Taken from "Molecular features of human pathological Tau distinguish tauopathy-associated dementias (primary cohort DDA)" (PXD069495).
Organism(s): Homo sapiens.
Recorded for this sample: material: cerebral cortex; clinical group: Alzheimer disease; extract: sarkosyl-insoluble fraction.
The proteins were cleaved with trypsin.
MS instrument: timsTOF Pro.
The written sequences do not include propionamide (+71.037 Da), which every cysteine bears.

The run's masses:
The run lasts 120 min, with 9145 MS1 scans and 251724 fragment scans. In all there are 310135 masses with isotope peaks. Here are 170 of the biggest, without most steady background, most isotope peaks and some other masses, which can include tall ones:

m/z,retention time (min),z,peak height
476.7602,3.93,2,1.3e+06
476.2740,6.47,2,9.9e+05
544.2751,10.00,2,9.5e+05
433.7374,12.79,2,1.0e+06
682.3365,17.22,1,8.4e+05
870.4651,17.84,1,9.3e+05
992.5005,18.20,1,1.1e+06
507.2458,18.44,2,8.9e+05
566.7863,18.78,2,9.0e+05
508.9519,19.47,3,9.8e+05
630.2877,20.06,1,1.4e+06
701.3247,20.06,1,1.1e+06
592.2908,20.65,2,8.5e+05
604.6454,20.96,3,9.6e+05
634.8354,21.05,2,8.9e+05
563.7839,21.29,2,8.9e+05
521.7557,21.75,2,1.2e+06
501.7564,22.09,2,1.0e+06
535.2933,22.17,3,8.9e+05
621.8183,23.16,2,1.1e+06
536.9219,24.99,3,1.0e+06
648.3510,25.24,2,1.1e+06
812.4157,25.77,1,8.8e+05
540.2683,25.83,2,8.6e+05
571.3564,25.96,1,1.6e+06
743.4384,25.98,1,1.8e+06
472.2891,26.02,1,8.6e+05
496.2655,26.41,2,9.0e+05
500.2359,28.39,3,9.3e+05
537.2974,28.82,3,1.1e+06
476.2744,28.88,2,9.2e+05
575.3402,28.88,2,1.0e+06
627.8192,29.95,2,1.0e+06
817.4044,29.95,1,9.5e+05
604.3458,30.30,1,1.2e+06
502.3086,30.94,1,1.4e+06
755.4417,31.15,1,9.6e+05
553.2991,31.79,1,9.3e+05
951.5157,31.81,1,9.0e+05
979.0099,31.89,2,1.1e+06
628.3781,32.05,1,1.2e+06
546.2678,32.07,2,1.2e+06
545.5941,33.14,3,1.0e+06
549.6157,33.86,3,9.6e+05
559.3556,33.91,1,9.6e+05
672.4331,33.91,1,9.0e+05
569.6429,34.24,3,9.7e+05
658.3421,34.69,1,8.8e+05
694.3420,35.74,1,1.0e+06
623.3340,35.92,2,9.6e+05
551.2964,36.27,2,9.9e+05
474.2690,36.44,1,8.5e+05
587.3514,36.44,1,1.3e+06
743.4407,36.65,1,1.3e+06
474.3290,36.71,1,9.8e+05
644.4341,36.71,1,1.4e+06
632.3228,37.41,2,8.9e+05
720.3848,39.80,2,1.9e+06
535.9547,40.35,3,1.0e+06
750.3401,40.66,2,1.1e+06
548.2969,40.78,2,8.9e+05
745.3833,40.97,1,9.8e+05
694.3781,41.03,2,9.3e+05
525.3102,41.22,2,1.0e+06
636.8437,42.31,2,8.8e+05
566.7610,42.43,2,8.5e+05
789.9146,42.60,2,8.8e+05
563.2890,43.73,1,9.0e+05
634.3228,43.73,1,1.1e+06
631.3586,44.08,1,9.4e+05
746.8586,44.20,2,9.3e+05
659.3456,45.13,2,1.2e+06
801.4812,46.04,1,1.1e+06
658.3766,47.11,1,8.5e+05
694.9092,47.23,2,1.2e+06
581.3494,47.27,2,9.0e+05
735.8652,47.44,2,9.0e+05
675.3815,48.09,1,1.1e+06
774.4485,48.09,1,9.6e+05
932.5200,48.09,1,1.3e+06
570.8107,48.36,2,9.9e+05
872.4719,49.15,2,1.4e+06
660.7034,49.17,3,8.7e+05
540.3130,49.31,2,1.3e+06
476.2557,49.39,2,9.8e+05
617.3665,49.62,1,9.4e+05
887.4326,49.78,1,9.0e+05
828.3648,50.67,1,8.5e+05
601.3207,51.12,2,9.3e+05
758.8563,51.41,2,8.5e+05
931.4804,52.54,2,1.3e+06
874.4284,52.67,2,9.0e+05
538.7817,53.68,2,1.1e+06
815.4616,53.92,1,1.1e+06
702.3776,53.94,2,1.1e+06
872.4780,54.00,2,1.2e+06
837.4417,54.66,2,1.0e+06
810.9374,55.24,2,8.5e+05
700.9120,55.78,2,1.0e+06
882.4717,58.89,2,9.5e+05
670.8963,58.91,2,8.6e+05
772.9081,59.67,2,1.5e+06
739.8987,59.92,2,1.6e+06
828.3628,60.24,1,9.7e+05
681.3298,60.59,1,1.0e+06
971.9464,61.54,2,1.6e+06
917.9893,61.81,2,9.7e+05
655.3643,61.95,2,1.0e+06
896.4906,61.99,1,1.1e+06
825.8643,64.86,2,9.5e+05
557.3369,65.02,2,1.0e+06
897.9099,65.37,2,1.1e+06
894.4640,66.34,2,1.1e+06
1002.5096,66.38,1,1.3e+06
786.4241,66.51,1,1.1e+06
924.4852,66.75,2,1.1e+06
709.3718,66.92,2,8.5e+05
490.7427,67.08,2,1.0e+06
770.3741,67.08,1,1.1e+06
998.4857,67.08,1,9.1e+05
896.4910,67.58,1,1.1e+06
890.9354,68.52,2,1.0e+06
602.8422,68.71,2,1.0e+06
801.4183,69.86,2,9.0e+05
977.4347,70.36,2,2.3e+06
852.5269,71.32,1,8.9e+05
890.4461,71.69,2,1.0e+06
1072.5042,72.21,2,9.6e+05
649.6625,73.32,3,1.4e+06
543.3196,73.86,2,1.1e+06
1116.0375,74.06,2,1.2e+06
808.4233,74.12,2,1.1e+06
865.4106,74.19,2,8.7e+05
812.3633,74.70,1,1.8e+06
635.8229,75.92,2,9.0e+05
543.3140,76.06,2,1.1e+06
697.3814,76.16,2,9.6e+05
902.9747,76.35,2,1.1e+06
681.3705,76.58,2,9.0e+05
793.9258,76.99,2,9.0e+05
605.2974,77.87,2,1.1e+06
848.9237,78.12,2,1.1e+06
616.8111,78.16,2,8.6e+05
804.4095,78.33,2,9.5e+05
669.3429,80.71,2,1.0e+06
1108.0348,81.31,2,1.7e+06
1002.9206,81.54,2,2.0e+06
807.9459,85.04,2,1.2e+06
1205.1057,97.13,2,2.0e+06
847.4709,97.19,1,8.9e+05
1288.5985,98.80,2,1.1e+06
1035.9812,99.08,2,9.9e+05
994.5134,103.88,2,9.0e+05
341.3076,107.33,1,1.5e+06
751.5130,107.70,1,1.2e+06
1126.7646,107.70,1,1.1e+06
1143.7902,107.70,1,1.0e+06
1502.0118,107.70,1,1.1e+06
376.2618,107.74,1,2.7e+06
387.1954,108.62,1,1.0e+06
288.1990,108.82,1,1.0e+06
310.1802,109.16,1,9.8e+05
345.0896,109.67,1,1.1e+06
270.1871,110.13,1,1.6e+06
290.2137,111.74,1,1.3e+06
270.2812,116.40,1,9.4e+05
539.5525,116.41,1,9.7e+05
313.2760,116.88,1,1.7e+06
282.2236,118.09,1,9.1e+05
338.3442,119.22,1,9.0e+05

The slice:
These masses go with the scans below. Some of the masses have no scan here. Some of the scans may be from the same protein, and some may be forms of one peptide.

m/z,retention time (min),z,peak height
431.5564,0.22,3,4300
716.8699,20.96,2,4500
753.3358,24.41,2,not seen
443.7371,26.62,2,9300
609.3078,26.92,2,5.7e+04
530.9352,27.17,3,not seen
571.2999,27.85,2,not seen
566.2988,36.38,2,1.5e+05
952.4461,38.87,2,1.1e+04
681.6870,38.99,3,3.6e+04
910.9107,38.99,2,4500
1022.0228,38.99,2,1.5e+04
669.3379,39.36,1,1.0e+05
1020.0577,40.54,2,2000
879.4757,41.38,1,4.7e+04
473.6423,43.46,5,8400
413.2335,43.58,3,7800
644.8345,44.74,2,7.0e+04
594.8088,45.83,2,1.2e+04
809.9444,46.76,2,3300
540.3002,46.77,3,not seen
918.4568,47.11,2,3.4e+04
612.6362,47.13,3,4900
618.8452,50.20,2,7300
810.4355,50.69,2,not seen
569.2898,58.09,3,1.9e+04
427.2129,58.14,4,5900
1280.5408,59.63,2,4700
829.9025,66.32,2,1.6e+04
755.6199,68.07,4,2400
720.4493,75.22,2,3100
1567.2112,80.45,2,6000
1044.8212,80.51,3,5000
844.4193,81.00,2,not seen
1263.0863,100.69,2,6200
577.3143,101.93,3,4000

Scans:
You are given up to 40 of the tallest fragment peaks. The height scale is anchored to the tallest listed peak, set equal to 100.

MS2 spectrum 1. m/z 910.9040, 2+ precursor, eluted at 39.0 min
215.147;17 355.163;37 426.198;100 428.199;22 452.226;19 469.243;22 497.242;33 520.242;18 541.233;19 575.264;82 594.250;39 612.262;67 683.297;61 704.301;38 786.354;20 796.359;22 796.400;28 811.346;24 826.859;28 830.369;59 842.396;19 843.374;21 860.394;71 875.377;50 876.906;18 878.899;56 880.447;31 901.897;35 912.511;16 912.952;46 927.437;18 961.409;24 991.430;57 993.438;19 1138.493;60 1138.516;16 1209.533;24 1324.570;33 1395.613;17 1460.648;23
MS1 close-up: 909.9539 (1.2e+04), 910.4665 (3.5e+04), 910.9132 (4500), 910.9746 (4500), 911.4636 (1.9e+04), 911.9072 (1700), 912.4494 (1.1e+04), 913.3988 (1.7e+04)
Matches:
1. APQEADAFMGVESGHM(ox)K: 99%
Peak labels: 355.163 = PQE internal, 426.198 = b4, 469.243 = a5, 497.242 = b5, 575.264 = y5, 594.250 = b6-H2O, 612.262 = b6, 683.297 = b7, 704.301 = y6, 786.354 = y7-NH3, 796.400 = y8-CH4SO, 826.859 = y15(2+), 830.369 = b8, 842.396 = y8-H2O, 843.374 = y8-NH3, 860.394 = y8, 875.377 = y16(2+), 878.899 = p-CH4SO(2+), 901.897 = p-H2O(2+), 927.437 = y9-CH4SO, 961.409 = b9, 991.430 = y9, 1138.493 = y10, 1209.533 = y11, 1324.570 = y12, 1395.613 = y13, 1460.648 = y14-CH4SO

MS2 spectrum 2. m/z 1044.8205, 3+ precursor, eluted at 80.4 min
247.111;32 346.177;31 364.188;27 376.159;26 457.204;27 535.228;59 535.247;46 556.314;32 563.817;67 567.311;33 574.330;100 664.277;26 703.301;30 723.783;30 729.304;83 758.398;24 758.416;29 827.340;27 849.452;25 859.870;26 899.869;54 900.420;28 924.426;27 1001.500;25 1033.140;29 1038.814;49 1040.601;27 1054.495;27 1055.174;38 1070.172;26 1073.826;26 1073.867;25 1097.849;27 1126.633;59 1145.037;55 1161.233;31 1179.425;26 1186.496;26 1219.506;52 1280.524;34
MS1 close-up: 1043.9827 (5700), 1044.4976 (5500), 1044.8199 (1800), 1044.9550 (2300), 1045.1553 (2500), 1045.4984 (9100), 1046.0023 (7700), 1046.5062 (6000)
Matches:
1. YTVPLPSPVQDSENLSGESGTFYEGTDDK: 90%
Peak labels: 247.111 = b2-H2O, 346.177 = b3-H2O, 364.188 = b3, 535.228 = y5, 556.314 = b5-H2O, 574.330 = b5, 664.277 = y6, 703.301 = y13(2+), 758.416 = b7, 827.340 = y7, 1038.814 = p-H2O(3+), 1219.506 = y11

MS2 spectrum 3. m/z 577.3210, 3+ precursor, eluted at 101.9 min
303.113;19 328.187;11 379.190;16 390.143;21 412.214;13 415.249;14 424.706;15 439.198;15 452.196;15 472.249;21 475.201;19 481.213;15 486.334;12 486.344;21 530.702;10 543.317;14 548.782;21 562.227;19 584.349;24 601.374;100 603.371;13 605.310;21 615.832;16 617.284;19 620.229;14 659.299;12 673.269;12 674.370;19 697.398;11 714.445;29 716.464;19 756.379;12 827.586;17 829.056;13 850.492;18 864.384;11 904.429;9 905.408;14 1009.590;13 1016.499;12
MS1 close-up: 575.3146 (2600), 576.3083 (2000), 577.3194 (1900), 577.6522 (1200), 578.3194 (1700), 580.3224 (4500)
Matches:
1. SCQTALVEILDVIVR: 90%
Peak labels: 328.187 = LDV internal, 390.143 = b3, 486.344 = y4, 562.227 = b5, 584.349 = y5-NH3, 601.374 = y5, 714.445 = y6, 756.379 = b7-H2O, 1016.499 = b9

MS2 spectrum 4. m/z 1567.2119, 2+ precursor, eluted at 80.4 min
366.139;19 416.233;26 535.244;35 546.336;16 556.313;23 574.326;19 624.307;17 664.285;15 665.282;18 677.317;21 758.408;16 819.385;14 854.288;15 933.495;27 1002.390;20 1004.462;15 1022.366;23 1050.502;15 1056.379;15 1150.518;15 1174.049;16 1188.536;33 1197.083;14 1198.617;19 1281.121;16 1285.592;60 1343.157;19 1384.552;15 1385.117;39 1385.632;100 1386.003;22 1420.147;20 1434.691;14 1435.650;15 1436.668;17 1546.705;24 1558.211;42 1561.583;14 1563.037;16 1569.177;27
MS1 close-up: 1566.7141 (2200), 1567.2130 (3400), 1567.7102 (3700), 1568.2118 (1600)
Matches:
1. YTVPLPSPVQDSEN(deam)LSGESGTFYEGTDDK: 30%
2. YTVPLPSPVQ(deam)DSENLSGESGTFYEGTDDK: 20%
Peak labels (first sequence): 535.244 = y5, 546.336 = a5, 556.313 = b5-H2O, 574.326 = b5, 624.307 = PSPVQD internal, 664.285 = y6, 758.408 = b7, 1188.536 = y22(2+), 1385.632 = y26(2+), 1558.211 = p-H2O(2+)

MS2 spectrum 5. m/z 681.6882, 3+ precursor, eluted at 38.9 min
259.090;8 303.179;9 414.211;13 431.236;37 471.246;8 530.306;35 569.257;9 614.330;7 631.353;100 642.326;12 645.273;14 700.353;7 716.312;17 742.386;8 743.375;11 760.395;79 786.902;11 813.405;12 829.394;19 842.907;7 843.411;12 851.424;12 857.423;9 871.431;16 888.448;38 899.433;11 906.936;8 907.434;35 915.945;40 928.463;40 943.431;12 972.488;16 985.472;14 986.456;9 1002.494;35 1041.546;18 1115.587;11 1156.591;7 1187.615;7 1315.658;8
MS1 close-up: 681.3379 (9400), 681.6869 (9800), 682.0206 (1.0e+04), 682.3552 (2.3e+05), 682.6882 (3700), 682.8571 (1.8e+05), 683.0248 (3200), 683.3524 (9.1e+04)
Matches:
1. VLEEEKEAINQETVQQR: 99%
Peak labels: 259.090 = EE internal, 303.179 = y2, 414.211 = y3-NH3, 431.236 = y3, 471.246 = b4, 530.306 = y4, 614.330 = y5-NH3, 631.353 = y5, 642.326 = b11(2+), 742.386 = y6-H2O, 743.375 = y6-NH3, 760.395 = y6, 786.902 = y13(2+), 842.907 = y14-NH3(2+), 843.411 = y14-NH3(2+) M+1, 851.424 = y14(2+), 857.423 = b7, 871.431 = y7-NH3, 888.448 = y7, 906.936 = y15-H2O(2+), 907.434 = y15-NH3(2+), 915.945 = y15(2+), 928.463 = b8, 972.488 = y16(2+), 985.472 = y8-NH3, 1002.494 = y8, 1041.546 = b9, 1115.587 = y9, 1315.658 = y11

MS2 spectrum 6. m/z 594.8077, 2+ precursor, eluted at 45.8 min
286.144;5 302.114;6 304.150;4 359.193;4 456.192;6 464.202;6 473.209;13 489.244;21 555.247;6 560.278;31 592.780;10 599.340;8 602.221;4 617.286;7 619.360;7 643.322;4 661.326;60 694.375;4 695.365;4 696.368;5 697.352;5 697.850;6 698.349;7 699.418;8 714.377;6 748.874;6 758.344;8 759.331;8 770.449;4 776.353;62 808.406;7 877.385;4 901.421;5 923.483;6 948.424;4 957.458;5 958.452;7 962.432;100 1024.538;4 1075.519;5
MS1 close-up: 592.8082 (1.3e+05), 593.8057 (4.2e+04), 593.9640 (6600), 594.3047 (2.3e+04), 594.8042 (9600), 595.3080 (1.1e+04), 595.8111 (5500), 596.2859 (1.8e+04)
Matches:
1. LIWDTAGQER: 99%
Peak labels: 302.114 = WD internal, 473.209 = y8-NH3(2+), 489.244 = y4, 560.278 = y5, 643.322 = y6-H2O, 661.326 = y6, 758.344 = y7-H2O, 759.331 = y7-NH3, 776.353 = y7, 962.432 = y8, 1075.519 = y9

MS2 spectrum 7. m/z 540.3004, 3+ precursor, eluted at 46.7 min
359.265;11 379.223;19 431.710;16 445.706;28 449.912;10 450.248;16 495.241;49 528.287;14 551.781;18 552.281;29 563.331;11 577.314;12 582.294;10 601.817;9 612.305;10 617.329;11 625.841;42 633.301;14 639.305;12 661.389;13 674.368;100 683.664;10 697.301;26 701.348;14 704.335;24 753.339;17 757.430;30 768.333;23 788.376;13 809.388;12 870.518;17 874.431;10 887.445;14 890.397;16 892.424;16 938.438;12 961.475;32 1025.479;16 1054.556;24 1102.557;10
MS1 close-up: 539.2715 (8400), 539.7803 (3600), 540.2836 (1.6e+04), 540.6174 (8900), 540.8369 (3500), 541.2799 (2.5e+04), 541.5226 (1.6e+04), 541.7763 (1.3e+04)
Matches:
1. TGLPPVTDENHVIVK: 90%
Peak labels: 359.265 = y3, 449.912 = y12(3+), 577.314 = y10(2+), 617.329 = y11-NH3(2+), 625.841 = y11(2+), 674.368 = y12(2+), 1054.556 = y9

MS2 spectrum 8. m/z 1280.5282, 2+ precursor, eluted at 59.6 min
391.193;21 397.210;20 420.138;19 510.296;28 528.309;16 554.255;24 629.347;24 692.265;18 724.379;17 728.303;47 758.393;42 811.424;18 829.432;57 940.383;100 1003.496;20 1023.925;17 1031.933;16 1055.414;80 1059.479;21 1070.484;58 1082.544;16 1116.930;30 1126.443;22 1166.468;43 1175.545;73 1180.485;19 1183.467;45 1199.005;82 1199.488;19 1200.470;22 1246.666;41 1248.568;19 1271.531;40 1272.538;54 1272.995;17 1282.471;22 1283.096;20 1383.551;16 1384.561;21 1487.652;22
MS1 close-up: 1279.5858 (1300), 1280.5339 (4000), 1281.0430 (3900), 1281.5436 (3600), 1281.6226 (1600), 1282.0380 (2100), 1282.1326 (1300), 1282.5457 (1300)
Matches:
1. EVVSLTEACCAEGADPDCYDTR: 99%
Peak labels: 391.193 = y3, 397.210 = b4-H2O, 420.138 = ACC internal, 510.296 = b5-H2O, 528.309 = b5, 554.255 = y4, 629.347 = b6, 692.265 = y12(2+), 728.303 = y5, 758.393 = b7, 811.424 = b8-H2O, 829.432 = b8, 940.383 = y7, 1003.496 = b9, 1055.414 = y8, 1116.930 = y19(2+), 1126.443 = y9, 1166.468 = y20(2+), 1183.467 = y10, 1248.568 = b11, 1271.531 = p-H2O(2+), 1383.551 = y12, 1384.561 = y12 M+1, 1487.652 = b14-H2O

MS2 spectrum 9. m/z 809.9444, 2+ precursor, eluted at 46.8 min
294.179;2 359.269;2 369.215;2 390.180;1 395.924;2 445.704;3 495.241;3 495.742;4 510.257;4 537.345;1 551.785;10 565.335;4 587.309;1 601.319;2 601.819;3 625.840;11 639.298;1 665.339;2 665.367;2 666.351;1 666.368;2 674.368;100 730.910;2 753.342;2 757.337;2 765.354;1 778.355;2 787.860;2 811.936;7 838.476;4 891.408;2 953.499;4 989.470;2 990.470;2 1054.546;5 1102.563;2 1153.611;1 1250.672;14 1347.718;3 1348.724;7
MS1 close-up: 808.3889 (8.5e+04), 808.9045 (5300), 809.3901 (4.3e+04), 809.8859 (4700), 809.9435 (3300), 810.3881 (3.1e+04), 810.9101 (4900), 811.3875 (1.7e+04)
The same neutral mass as scan 7, in a different charge state and at about the same time. Recurring here: that scan's y3, y9, y11(2+) and y12(2+).
Matches:
1. TGLPPVTDENHVIVK: 99%
Peak labels: 294.179 = PPV internal, 359.269 = y3, 369.215 = b4, 510.257 = PPVTD internal, 565.335 = b6, 625.840 = y11(2+), 639.298 = PPVTDE internal, 665.367 = y12-H2O(2+), 674.368 = y12(2+), 730.910 = y13(2+), 838.476 = y7, 953.499 = y8, 1054.546 = y9, 1153.611 = y10, 1250.672 = y11, 1347.718 = y12

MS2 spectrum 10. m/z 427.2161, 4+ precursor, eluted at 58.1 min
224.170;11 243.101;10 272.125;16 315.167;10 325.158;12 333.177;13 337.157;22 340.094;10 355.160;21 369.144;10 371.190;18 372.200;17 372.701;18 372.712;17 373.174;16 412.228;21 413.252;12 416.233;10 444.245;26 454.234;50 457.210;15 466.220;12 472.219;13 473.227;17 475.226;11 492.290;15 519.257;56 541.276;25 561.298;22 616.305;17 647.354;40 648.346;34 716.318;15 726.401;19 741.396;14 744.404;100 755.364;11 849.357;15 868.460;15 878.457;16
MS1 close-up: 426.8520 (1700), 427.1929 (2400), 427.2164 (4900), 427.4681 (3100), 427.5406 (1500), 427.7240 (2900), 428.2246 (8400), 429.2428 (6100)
Matches:
1. EKDVFDDIPKWEGK: 90%
Peak labels: 315.167 = y3-H2O, 333.177 = y3, 355.160 = b3-H2O, 372.701 = y6(2+), 373.174 = b3, 454.234 = b4-H2O, 519.257 = y4, 541.276 = PKWE internal, 647.354 = y5, 716.318 = b6-H2O, 726.401 = y6-H2O, 744.404 = y6, 849.357 = b7

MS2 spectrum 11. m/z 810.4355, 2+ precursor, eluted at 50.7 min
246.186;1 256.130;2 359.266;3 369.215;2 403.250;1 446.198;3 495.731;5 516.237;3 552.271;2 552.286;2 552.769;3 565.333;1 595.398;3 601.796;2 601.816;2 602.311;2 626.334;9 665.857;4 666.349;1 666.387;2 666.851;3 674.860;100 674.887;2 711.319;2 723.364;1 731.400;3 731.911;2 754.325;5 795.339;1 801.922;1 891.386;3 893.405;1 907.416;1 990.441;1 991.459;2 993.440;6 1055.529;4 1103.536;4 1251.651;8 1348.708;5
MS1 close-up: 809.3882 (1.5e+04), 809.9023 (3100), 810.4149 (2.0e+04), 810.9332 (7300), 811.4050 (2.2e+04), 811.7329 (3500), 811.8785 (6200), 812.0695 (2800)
Compared with scan 7, the neutral mass is about 0.98 Da heavier. Recurring here: scan 7's y3. Moved by the same mass, divided by the ion's charge: scan 7's y9 to 1055.529, y11(2+) to 626.334, y12(2+) to 674.860.
Matches:
1. TGLPPVTDEN(deam)HVIVK: 95%
Peak labels: 246.186 = y2, 359.266 = y3, 369.215 = b4, 565.333 = b6, 595.398 = y5, 626.334 = y11(2+), 665.857 = y12-H2O(2+), 666.349 = y12-NH3(2+), 666.387 = b7, 674.860 = y12(2+), 731.400 = y13(2+), 801.922 = p-NH3(2+), 1055.529 = y9, 1251.651 = y11, 1348.708 = y12

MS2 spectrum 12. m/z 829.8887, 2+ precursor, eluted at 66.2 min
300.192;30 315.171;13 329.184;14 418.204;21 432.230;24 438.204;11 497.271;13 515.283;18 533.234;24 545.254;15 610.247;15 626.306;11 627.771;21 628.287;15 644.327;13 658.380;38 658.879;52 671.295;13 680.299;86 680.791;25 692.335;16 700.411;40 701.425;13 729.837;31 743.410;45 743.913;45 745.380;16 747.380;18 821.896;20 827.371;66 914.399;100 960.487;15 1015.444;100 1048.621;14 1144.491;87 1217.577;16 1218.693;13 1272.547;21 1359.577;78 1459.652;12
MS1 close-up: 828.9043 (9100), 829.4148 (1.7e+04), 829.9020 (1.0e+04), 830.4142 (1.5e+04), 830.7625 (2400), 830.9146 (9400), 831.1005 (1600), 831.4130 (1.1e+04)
Matches:
1. SLVSQETSFFDENR: 99%
Peak labels: 300.192 = b3, 418.204 = y3, 497.271 = b5-H2O, 515.283 = b5, 533.234 = y4, 626.306 = b6-H2O, 627.771 = y10-H2O(2+), 644.327 = b6, 671.295 = y11-H2O(2+), 680.299 = y5, 729.837 = y12(2+), 745.380 = b7, 827.371 = y6, 914.399 = y7, 1015.444 = y8, 1144.491 = y9, 1272.547 = y10, 1359.577 = y11

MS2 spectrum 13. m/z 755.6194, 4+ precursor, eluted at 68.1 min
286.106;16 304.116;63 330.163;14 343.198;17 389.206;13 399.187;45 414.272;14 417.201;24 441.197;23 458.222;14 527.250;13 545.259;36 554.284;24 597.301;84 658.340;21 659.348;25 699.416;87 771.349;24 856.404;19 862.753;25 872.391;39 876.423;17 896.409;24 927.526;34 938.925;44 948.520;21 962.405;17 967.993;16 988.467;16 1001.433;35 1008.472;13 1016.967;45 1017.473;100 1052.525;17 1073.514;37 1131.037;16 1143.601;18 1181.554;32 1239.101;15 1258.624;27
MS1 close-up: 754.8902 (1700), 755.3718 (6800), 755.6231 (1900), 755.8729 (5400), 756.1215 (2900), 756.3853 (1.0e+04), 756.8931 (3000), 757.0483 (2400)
Matches:
1. SDTLQITDLGVSGAREEFVETCPSEHK: 99%
Peak labels: 286.106 = b3-H2O, 304.116 = b3, 343.198 = TLQ internal, 389.206 = a4, 399.187 = b4-H2O, 417.201 = b4, 527.250 = b5-H2O, 545.259 = b5, 597.301 = y5, 658.340 = b6, 771.349 = y6, 856.404 = b8-H2O, 872.391 = y7, 938.925 = y16(2+), 988.467 = y17(2+), 1001.433 = y8, 1008.472 = y18-NH3(2+), 1016.967 = y18(2+), 1017.473 = y18(2+) M+1, 1073.514 = y19(2+), 1131.037 = y20(2+), 1143.601 = b11, 1181.554 = y21(2+)

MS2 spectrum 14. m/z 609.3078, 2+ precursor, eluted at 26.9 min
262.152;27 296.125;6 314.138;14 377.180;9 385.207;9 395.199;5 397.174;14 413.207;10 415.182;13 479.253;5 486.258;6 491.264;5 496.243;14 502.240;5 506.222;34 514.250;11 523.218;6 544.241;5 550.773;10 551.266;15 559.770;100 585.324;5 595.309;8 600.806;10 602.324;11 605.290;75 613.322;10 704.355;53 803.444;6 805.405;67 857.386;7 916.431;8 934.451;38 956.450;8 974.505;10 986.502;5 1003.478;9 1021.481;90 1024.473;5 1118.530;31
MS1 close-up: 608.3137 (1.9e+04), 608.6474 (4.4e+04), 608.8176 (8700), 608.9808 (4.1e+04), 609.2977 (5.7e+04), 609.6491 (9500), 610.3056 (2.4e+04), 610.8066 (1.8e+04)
Matches:
1. VPSETVVEDSR: 99%
Peak labels: 262.152 = y2, 296.125 = PSE-H2O internal, 314.138 = PSE internal, 377.180 = y3, 385.207 = a4, 395.199 = b4-H2O, 413.207 = b4, 415.182 = PSET internal, 486.258 = a5, 496.243 = b5-H2O, 502.240 = y9-H2O(2+), 506.222 = y4, 514.250 = b5, 550.773 = y10-H2O(2+), 551.266 = y10-NH3(2+), 559.770 = y10(2+), 585.324 = a6, 595.309 = b6-H2O, 605.290 = y5, 613.322 = b6, 704.355 = y6, 805.405 = y7, 916.431 = y8-H2O, 934.451 = y8, 956.450 = b9, 1003.478 = y9-H2O, 1021.481 = y9, 1118.530 = y10

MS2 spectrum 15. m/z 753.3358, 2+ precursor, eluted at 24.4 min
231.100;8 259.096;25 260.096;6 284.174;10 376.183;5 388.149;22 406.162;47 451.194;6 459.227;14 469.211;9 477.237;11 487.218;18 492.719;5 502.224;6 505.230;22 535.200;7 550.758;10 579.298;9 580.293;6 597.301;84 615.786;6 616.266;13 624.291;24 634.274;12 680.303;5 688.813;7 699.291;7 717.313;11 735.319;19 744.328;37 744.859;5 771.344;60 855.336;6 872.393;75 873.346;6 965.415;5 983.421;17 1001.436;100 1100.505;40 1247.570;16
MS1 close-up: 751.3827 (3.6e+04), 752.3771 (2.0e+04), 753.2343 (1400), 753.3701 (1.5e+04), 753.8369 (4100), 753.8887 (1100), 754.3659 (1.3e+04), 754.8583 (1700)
Compared with scan 13, the neutral mass is about 1513.79 Da lighter. The peaks in common include scan 13's y5, y6, y7 and y8.
Matches:
1. EEFVETCPSEHK: 99%
Peak labels: 231.100 = a2, 259.096 = b2, 284.174 = y2, 388.149 = b3-H2O, 406.162 = b3, 451.194 = PSEH internal, 477.237 = a4, 487.218 = b4-H2O, 505.230 = b4, 550.758 = y9(2+), 597.301 = y5, 616.266 = b5-H2O, 624.291 = y10(2+), 634.274 = b5, 680.303 = y11-NH3(2+), 688.813 = y11(2+), 717.313 = b6-H2O, 735.319 = b6, 744.328 = p-H2O(2+), 771.344 = y6, 872.393 = y7, 983.421 = y8-H2O, 1001.436 = y8, 1100.505 = y9, 1247.570 = y10

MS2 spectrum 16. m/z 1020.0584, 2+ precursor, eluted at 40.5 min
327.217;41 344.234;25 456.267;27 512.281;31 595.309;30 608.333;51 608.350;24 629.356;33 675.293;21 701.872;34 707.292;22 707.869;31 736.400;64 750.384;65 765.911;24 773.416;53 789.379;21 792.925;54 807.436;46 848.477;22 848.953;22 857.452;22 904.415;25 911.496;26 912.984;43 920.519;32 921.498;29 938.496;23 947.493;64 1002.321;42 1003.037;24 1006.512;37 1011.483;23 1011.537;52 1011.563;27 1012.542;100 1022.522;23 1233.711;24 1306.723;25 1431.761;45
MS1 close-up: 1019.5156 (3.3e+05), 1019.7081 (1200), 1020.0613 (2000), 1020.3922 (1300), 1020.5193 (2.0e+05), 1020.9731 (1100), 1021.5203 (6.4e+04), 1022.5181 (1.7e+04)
Matches:
1. VVQQGTHQQLLAQGGLYAK: 99%
Peak labels: 512.281 = b5, 595.309 = b6-H2O, 608.333 = y6, 707.869 = b13-NH3(2+), 736.400 = y7, 750.384 = b7, 773.416 = b15(2+), 792.925 = y15(2+), 807.436 = y8, 911.496 = b17(2+), 920.519 = y9, 938.496 = b18-NH3(2+), 1006.512 = b9, 1011.537 = p-NH3(2+), 1431.761 = b13

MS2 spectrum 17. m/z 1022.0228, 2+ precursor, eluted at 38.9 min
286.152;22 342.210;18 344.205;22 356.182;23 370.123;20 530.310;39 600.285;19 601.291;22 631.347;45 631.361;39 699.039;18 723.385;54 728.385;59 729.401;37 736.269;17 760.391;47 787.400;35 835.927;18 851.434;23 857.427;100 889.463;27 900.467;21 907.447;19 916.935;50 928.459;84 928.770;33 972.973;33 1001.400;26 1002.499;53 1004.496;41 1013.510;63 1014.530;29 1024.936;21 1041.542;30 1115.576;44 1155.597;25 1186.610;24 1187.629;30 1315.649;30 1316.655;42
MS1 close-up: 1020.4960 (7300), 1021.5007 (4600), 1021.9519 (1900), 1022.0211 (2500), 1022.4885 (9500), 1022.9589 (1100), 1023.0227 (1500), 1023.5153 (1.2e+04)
The same neutral mass as scan 5, at another charge and at about the same time. The peaks in common include scan 5's b9, y4, y5, y6, y8, y9, y11 and y14(2+).
Matches:
1. VLEEEKEAINQETVQQR: 99%
Peak labels: 286.152 = y2-NH3, 530.310 = y4, 600.285 = b5, 631.347 = y5, 728.385 = b6, 760.391 = y6, 851.434 = y14(2+), 857.427 = b7, 900.467 = a8, 907.447 = y15-NH3(2+), 928.459 = b8, 1002.499 = y8, 1013.510 = p-NH3(2+), 1041.542 = b9, 1115.576 = y9, 1155.597 = b10, 1186.610 = y10, 1315.649 = y11, 1316.655 = y11 M+1

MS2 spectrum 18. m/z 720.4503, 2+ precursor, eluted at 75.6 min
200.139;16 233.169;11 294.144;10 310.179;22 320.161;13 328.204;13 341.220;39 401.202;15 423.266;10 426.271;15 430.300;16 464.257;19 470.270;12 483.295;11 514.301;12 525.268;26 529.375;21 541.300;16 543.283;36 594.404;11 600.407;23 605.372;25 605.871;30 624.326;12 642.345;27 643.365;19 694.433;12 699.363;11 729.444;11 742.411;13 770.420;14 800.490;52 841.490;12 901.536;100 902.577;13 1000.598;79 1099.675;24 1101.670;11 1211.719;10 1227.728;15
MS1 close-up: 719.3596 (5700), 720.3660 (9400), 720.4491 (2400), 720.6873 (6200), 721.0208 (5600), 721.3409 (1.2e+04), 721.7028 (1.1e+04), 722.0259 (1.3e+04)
Matches:
1. IVQVVTAEAVAVLK: 99%
Peak labels: 341.220 = b3, 401.202 = VTAE internal, 423.266 = b4-NH3, 426.271 = VQVV internal, 430.300 = y4, 529.375 = y5, 600.407 = y6, 605.372 = y12-H2O(2+), 605.871 = y12-H2O(2+) M+1, 729.444 = y7, 800.490 = y8, 901.536 = y9, 1000.598 = y10, 1099.675 = y11, 1227.728 = y12

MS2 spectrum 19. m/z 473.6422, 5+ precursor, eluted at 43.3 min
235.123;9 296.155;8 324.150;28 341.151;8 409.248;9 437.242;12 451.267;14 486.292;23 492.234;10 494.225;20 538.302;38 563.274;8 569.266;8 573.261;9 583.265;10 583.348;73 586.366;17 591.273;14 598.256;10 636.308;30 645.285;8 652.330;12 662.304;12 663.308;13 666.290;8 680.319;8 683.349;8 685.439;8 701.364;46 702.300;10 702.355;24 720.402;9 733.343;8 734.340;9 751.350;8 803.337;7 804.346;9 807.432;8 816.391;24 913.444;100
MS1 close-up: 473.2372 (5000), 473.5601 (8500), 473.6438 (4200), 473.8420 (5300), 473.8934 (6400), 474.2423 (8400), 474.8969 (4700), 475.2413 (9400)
Matches:
1. APHWTSAPLTEASAHSHPPEIK: 90%
Peak labels: 437.242 = PPEI internal, 486.292 = y4, 492.234 = b4, 583.348 = y5, 662.304 = b6-H2O, 680.319 = b6, 702.355 = y13(2+), 720.402 = y6, 733.343 = b7-H2O, 751.350 = b7, 807.432 = y7
Likely also present: FDDKPDYSYLR (3+), giving 451.267 = y3, 538.302 = y4, 701.364 = y5, 816.391 = y6, 913.444 = y7

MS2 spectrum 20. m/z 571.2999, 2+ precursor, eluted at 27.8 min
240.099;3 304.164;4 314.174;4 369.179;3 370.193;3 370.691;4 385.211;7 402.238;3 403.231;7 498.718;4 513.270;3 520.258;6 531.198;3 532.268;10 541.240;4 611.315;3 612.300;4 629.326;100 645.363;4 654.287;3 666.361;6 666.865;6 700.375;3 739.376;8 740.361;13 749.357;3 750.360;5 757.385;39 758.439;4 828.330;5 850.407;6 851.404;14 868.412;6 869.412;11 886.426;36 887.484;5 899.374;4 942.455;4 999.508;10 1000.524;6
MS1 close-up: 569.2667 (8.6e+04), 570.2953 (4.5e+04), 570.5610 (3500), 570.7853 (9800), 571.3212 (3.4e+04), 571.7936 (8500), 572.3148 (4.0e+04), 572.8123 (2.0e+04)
Matches:
1. AALEQPEVER: 99%
Peak labels: 304.164 = y2, 314.174 = ALE internal, 370.193 = y6-H2O(2+), 385.211 = b4, 403.231 = y3, 513.270 = b5, 532.268 = y4, 611.315 = y5-H2O, 612.300 = y5-NH3, 629.326 = y5, 739.376 = b7, 740.361 = y6-NH3, 757.385 = y6, 868.412 = y7-H2O, 869.412 = y7-NH3, 886.426 = y7, 999.508 = y8

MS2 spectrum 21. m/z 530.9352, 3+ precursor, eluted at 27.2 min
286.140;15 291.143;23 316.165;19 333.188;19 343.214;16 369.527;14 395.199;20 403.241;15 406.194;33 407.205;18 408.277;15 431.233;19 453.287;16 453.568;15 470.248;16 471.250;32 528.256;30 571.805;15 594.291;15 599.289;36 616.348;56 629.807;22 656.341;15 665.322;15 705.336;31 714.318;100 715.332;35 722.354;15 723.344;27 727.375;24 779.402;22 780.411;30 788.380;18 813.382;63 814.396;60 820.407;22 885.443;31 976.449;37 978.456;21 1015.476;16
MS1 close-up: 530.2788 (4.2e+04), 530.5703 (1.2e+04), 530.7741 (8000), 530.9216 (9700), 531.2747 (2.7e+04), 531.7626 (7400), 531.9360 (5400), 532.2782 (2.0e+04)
Matches:
1. FSVDKEASAHISGDK: 99%
Peak labels: 316.165 = b3-H2O, 406.194 = y4, 656.341 = y6, 665.322 = b13(2+), 714.318 = b14-NH3(2+), 722.354 = y14(2+), 727.375 = y7, 814.396 = y8, 885.443 = y9

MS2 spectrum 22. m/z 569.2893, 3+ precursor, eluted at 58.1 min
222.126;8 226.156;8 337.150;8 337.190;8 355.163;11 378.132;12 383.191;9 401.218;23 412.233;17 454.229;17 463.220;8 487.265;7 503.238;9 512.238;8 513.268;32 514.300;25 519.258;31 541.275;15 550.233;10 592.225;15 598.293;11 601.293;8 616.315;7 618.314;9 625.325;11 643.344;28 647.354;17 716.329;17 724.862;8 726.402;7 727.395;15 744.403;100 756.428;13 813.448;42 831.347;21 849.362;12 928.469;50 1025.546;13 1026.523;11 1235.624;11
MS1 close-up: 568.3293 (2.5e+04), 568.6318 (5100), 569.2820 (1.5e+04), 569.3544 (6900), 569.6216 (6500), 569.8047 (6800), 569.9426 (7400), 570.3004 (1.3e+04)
Same neutral mass as scan 10, in a different charge state and at about the same time. Recurring here: that scan's b7, y4, y5 and y6.
Matches:
1. EKDVFDDIPKWEGK: 90%
Peak labels: 355.163 = b3-H2O, 378.132 = FDD internal, 412.233 = PKW internal, 454.229 = b4-H2O, 519.258 = y4, 541.275 = PKWE internal, 601.293 = b5-H2O, 647.354 = y5, 716.329 = b6-H2O, 724.862 = y12(2+), 726.402 = y6-H2O, 744.403 = y6, 831.347 = b7-H2O, 849.362 = b7

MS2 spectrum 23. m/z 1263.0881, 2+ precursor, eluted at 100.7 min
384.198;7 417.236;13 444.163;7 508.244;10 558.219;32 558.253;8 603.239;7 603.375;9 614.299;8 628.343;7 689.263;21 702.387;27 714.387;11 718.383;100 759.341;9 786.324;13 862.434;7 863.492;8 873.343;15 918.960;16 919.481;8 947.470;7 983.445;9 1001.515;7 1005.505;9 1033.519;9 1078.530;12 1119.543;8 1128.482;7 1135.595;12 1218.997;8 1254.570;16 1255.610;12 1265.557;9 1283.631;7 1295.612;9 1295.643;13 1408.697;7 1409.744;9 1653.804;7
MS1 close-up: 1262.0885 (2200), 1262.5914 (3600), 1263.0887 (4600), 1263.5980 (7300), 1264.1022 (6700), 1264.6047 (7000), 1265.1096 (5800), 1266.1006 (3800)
Matches:
1. (pyro)-QFDSPMPSPFQGGSFTLPLDVM(ox)K: 90%
Peak labels: 508.244 = y4, 558.219 = b5, 689.263 = b6, 718.383 = y6, 786.324 = b7, 873.343 = b8, 918.960 = y17(2+), 1254.570 = p-NH3(2+), 1408.697 = y13

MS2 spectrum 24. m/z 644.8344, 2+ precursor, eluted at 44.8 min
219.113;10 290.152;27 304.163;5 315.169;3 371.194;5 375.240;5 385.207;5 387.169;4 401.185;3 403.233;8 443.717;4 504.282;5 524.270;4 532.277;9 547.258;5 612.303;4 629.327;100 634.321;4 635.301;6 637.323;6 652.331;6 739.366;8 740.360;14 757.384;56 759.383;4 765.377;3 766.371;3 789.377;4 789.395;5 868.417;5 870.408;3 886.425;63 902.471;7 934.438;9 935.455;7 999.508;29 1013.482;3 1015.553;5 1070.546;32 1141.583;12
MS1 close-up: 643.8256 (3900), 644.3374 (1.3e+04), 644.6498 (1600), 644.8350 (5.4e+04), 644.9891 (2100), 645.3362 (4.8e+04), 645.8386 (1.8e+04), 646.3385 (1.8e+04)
Against scan 20, this peptide measures about 147.07 Da heavier. The peaks in common include that scan's y2, y5 and y8. Shifted by that mass: scan 20's b4 to 532.277 (b5 here), b7 to 886.425 (b8 here).
Matches:
1. FAALEQPEVER: 99%
Peak labels: 219.113 = b2, 290.152 = b3, 304.163 = y2, 315.169 = y5(2+), 371.194 = LEQ internal, 375.240 = a4, 385.207 = AALE internal, 403.233 = b4, 443.717 = y7(2+), 504.282 = a5, 532.277 = b5, 612.303 = y5-NH3, 629.327 = y5, 739.366 = b7-H2O, 740.360 = b7-NH3, 757.384 = b7, 868.417 = b8-H2O, 886.425 = b8, 999.508 = y8, 1070.546 = y9, 1141.583 = y10

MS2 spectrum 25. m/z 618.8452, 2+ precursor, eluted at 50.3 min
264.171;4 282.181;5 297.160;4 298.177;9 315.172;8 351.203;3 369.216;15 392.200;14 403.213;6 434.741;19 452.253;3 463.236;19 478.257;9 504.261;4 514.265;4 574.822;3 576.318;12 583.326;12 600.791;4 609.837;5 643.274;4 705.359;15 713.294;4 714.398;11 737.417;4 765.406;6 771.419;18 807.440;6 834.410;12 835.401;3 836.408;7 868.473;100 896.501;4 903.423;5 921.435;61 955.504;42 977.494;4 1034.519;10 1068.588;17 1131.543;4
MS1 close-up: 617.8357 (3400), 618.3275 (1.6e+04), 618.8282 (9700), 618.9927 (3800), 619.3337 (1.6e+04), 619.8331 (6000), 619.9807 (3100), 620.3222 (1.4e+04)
Matches:
1. APISPGPLTPMR: 99%
Peak labels: 264.171 = b3-H2O, 282.181 = b3, 298.177 = PIS internal, 351.203 = b4-H2O, 369.216 = b4, 403.213 = y3, 434.741 = y8(2+), 452.253 = PISPG internal, 478.257 = y9(2+), 504.261 = y4, 583.326 = y11(2+), 609.837 = p-H2O(2+), 714.398 = y6, 771.419 = y7, 868.473 = y8, 955.504 = y9, 1068.588 = y10

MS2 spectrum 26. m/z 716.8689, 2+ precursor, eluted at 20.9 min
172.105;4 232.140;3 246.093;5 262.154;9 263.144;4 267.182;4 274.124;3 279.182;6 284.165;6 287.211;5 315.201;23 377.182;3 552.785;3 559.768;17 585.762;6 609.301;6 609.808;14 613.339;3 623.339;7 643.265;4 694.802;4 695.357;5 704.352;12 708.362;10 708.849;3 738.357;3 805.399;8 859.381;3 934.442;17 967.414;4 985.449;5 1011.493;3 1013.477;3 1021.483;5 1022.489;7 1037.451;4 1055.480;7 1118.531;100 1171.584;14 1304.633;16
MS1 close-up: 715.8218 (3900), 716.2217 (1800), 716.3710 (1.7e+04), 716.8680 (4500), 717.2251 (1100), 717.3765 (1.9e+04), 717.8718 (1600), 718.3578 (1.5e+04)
Against scan 14, this peptide measures about 215.12 Da heavier. Shared peaks include scan 14's y2, y3, y6, y7, y8, y9, y10 and y10(2+). Shifted by that mass: that scan's b9 to 1171.584 (b11 here).
Matches:
1. KSVPSETVVEDSR: 99%
Peak labels: 262.154 = y2, 287.211 = a3, 315.201 = b3, 377.182 = y3, 559.768 = y10(2+), 609.301 = y11(2+), 704.352 = y6, 708.362 = p-NH3(2+), 805.399 = y7, 934.442 = y8, 1021.483 = y9, 1118.531 = y10, 1171.584 = b11, 1304.633 = y12

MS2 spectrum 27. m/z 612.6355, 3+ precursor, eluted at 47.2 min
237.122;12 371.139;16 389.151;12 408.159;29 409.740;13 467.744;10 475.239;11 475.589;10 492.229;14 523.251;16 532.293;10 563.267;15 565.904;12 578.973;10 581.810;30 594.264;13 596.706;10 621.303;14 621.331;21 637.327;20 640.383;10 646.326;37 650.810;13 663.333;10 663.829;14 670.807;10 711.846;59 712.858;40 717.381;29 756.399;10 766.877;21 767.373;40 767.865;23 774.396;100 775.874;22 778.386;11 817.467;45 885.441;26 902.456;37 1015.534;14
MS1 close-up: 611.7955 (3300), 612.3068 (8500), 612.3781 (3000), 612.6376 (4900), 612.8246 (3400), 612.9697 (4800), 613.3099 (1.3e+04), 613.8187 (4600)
Matches:
1. ADVQMEFIQGPKEESK: 99%
Peak labels: 408.159 = MEF internal, 492.229 = y4, 581.810 = y10(2+), 637.327 = y11-H2O(2+), 646.326 = y11(2+), 663.829 = b12-H2O(2+), 711.846 = y12(2+), 717.381 = y6, 766.877 = y13-H2O(2+), 767.373 = y13-NH3(2+), 774.396 = y7, 775.874 = y13(2+), 885.441 = y8-NH3, 902.456 = y8, 1015.534 = y9

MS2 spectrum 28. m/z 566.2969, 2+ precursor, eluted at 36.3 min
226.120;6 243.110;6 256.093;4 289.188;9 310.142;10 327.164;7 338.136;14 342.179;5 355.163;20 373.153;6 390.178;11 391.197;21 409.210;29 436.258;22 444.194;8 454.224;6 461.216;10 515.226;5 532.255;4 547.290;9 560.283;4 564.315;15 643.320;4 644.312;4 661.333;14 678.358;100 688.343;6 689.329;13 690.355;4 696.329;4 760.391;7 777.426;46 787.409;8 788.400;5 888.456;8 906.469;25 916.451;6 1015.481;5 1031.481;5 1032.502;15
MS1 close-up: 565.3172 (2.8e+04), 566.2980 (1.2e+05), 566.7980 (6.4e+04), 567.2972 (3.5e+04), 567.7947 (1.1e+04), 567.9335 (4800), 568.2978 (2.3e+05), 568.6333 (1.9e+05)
Matches: not identified

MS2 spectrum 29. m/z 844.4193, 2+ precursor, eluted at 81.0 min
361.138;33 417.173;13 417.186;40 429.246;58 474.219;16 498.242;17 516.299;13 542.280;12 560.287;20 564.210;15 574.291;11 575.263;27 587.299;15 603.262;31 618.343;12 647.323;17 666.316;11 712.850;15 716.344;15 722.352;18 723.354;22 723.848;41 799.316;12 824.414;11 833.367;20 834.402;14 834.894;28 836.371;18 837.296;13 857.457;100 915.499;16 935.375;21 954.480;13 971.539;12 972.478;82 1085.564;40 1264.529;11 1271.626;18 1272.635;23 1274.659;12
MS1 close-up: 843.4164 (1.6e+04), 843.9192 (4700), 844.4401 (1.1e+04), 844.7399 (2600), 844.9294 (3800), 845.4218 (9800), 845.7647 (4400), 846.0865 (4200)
Matches:
1. LECWIDPLSMGPQK: 99%
Peak labels: 417.186 = b3, 429.246 = y4, 474.219 = CWI internal, 560.287 = y5, 575.263 = a4, 603.262 = b4, 647.323 = y6, 716.344 = b5, 723.354 = y12(2+), 857.457 = y8, 954.480 = y9-H2O, 972.478 = y9, 1085.564 = y10, 1271.626 = y11, 1272.635 = y11 M+1

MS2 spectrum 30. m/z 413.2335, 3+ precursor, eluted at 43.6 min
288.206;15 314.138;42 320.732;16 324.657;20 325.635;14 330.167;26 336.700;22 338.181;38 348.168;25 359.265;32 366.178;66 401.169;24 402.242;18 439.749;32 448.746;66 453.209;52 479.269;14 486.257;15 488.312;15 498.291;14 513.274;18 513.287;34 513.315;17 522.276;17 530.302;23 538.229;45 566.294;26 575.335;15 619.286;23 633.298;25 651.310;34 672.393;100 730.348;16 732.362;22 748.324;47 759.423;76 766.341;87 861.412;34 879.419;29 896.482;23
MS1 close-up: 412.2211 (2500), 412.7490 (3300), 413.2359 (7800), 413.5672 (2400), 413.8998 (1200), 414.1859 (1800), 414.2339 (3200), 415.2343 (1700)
Matches:
1. IDLHSPSEIVK: 99%
Peak labels: 330.167 = SEI internal, 336.700 = y6(2+), 338.181 = LHS internal, 359.265 = y3, 366.178 = DLH internal, 401.169 = SPSE internal, 448.746 = y8(2+), 453.209 = DLHS internal, 488.312 = y4, 566.294 = b5, 575.335 = y5, 672.393 = y6, 732.362 = b7-H2O, 759.423 = y7, 861.412 = b8-H2O, 879.419 = b8, 896.482 = y8

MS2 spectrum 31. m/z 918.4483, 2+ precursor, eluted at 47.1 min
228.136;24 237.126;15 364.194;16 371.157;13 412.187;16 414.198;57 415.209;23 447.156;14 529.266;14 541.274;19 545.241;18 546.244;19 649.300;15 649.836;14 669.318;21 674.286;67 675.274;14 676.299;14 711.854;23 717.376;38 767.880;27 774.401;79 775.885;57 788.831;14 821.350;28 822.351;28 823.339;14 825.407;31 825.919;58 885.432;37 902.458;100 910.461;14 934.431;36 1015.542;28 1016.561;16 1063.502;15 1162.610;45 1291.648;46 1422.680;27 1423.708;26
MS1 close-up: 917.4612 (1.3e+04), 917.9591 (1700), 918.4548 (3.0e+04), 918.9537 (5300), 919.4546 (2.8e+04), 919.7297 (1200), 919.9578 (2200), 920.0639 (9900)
The same neutral mass as scan 27, in a different charge state and at about the same time. Recurring here: that scan's y6, y7, y8, y9, y12(2+) and y13(2+).
Matches:
1. ADVQMEFIQGPKEESK: 99%
Peak labels: 228.136 = VQ internal, 414.198 = b4, 545.241 = b5, 674.286 = b6, 711.854 = y12(2+), 717.376 = y6, 774.401 = y7, 775.885 = y13(2+), 821.350 = b7, 822.351 = b7 M+1, 825.407 = y14(2+), 885.432 = y8-NH3, 902.458 = y8, 934.431 = b8, 1015.542 = y9, 1162.610 = y10, 1291.648 = y11, 1422.680 = y12

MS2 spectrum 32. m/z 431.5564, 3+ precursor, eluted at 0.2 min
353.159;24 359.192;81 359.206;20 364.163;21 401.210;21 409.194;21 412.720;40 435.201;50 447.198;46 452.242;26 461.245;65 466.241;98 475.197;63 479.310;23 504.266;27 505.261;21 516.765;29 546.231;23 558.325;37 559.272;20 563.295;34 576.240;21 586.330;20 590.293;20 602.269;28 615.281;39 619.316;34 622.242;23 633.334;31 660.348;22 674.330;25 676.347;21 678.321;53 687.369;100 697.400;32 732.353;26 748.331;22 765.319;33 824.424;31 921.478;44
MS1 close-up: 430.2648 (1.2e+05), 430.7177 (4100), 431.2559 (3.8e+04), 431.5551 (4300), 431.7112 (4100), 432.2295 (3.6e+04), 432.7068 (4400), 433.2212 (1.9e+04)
Matches:
1. IEEPHEAKPDK: 99%
Peak labels: 359.192 = y3, 364.163 = EPH internal, 412.720 = y7(2+), 435.201 = PHEA internal, 452.242 = y8-H2O(2+), 461.245 = y8(2+), 466.241 = HEAK internal, 516.765 = y9-H2O(2+), 558.325 = y5, 563.295 = PHEAK internal, 590.293 = y10(2+), 660.348 = PHEAKP internal, 687.369 = y6, 824.424 = y7, 921.478 = y8

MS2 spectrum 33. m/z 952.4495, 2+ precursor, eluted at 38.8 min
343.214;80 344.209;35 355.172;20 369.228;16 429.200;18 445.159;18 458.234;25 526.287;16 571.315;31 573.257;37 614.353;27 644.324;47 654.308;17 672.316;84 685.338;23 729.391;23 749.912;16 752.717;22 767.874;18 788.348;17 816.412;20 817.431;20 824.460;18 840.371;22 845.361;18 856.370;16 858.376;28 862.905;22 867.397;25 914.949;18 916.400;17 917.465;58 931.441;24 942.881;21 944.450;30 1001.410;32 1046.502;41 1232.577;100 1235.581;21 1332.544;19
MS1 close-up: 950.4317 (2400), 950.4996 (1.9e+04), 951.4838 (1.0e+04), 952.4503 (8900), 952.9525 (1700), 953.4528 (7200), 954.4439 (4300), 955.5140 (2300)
Matches:
1. VAEESGVDAETSDGTLPAR: 99%
Peak labels: 343.214 = y3, 429.200 = b4, 573.257 = b6, 614.353 = y6, 644.324 = a7, 654.308 = b7-H2O, 672.316 = b7, 729.391 = y7, 816.412 = y8, 840.371 = b9-H2O, 858.376 = b9, 867.397 = y17(2+), 917.465 = y9, 1046.502 = y10, 1232.577 = y12

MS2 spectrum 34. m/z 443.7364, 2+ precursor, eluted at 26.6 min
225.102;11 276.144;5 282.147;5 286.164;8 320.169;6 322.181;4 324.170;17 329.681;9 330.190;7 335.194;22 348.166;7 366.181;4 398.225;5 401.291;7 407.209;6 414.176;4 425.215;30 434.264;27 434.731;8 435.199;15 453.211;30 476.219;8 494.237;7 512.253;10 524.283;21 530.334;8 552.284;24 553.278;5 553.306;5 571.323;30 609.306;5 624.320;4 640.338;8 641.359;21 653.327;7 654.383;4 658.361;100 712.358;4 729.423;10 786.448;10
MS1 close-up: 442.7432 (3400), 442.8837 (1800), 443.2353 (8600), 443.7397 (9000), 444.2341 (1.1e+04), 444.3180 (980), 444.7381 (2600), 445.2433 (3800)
Matches:
1. DLSHVTSK: 99%
Peak labels: 225.102 = SH internal, 286.164 = y5(2+), 324.170 = SHV internal, 329.681 = y6(2+), 335.194 = y3, 425.215 = a4, 434.264 = y4, 434.731 = p-H2O(2+), 435.199 = b4-H2O, 453.211 = b4, 524.283 = a5, 552.284 = b5, 553.306 = y5-H2O, 571.323 = y5, 640.338 = y6-H2O, 653.327 = b6, 658.361 = y6

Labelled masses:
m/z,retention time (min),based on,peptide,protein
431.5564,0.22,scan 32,IEEPHEAKPDK,MAP2
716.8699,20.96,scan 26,KSVPSETVVEDSR,MAP2
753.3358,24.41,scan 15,EEFVETCPSEHK,MAP2
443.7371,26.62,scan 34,DLSHVTSK,MAP2
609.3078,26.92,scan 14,VPSETVVEDSR,MAP2
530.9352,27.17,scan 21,FSVDKEASAHISGDK,MAP2
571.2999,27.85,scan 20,AALEQPEVER,MAP2
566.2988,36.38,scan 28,unknown,-
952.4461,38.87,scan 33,VAEESGVDAETSDGTLPAR,ABCA1
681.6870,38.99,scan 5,VLEEEKEAINQETVQQR,MAP2
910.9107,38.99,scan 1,APQEADAFMGVESGHM(ox)K,MAP2
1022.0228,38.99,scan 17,VLEEEKEAINQETVQQR,MAP2
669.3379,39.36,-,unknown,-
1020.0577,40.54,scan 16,VVQQGTHQQLLAQGGLYAK,ABCB9
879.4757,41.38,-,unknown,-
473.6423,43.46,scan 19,APHWTSAPLTEASAHSHPPEIK,MAP2
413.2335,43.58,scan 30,IDLHSPSEIVK,RPS20
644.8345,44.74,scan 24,FAALEQPEVER,MAP2
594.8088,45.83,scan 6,LIWDTAGQER,RAB31 (or a close relative)
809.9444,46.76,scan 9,TGLPPVTDENHVIVK,MAP2
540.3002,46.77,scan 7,TGLPPVTDENHVIVK,MAP2
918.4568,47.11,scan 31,ADVQMEFIQGPKEESK,MAP2
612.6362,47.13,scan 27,ADVQMEFIQGPKEESK,MAP2
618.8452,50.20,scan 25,APISPGPLTPMR,MAP2
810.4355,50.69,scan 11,TGLPPVTDEN(deam)HVIVK,MAP2
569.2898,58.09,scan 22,EKDVFDDIPKWEGK,MAP2
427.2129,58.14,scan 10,EKDVFDDIPKWEGK,MAP2
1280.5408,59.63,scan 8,EVVSLTEACCAEGADPDCYDTR,GC
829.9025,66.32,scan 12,SLVSQETSFFDENR,ABCB9
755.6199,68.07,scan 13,SDTLQITDLGVSGAREEFVETCPSEHK,MAP2
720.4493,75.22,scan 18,IVQVVTAEAVAVLK,MAP2
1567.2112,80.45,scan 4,YTVPLPSPVQDSEN(deam)LSGESGTFYEGTDDK (only a guess),"MAP2, if the peptide is right"
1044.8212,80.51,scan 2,YTVPLPSPVQDSENLSGESGTFYEGTDDK,MAP2
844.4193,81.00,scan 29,LECWIDPLSMGPQK,RPTOR
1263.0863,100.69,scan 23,(pyro)-QFDSPMPSPFQGGSFTLPLDVM(ox)K,MAP2
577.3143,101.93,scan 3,SCQTALVEILDVIVR,IARS2

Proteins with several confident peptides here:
- Scans 1, 2, 5, 7, 9, 10, 11, 13, 14, 15, 17, 18, 19, 20, 21, 22, 23, 24, 25, 26, 27, 31, 32 and 34: 19 peptides of Microtubule-associated protein 2 (MAP2, P11137). These scans cover residues 11-32, 94-107, 282-330, 368-378, 407-423, 832-859, 875-903, 929-943, 1084-1100, 1190-1205, 1252-1278, 1311-1321 and 1700-1707 of its 1827 residues. Scan 4 may belong here too.
- Scans 12 and 16: 2 peptides of ABC-type oligopeptide transporter ABCB9 (ABCB9, Q9NP78). These scans cover residues 268-281 and 718-736 of its 766 residues.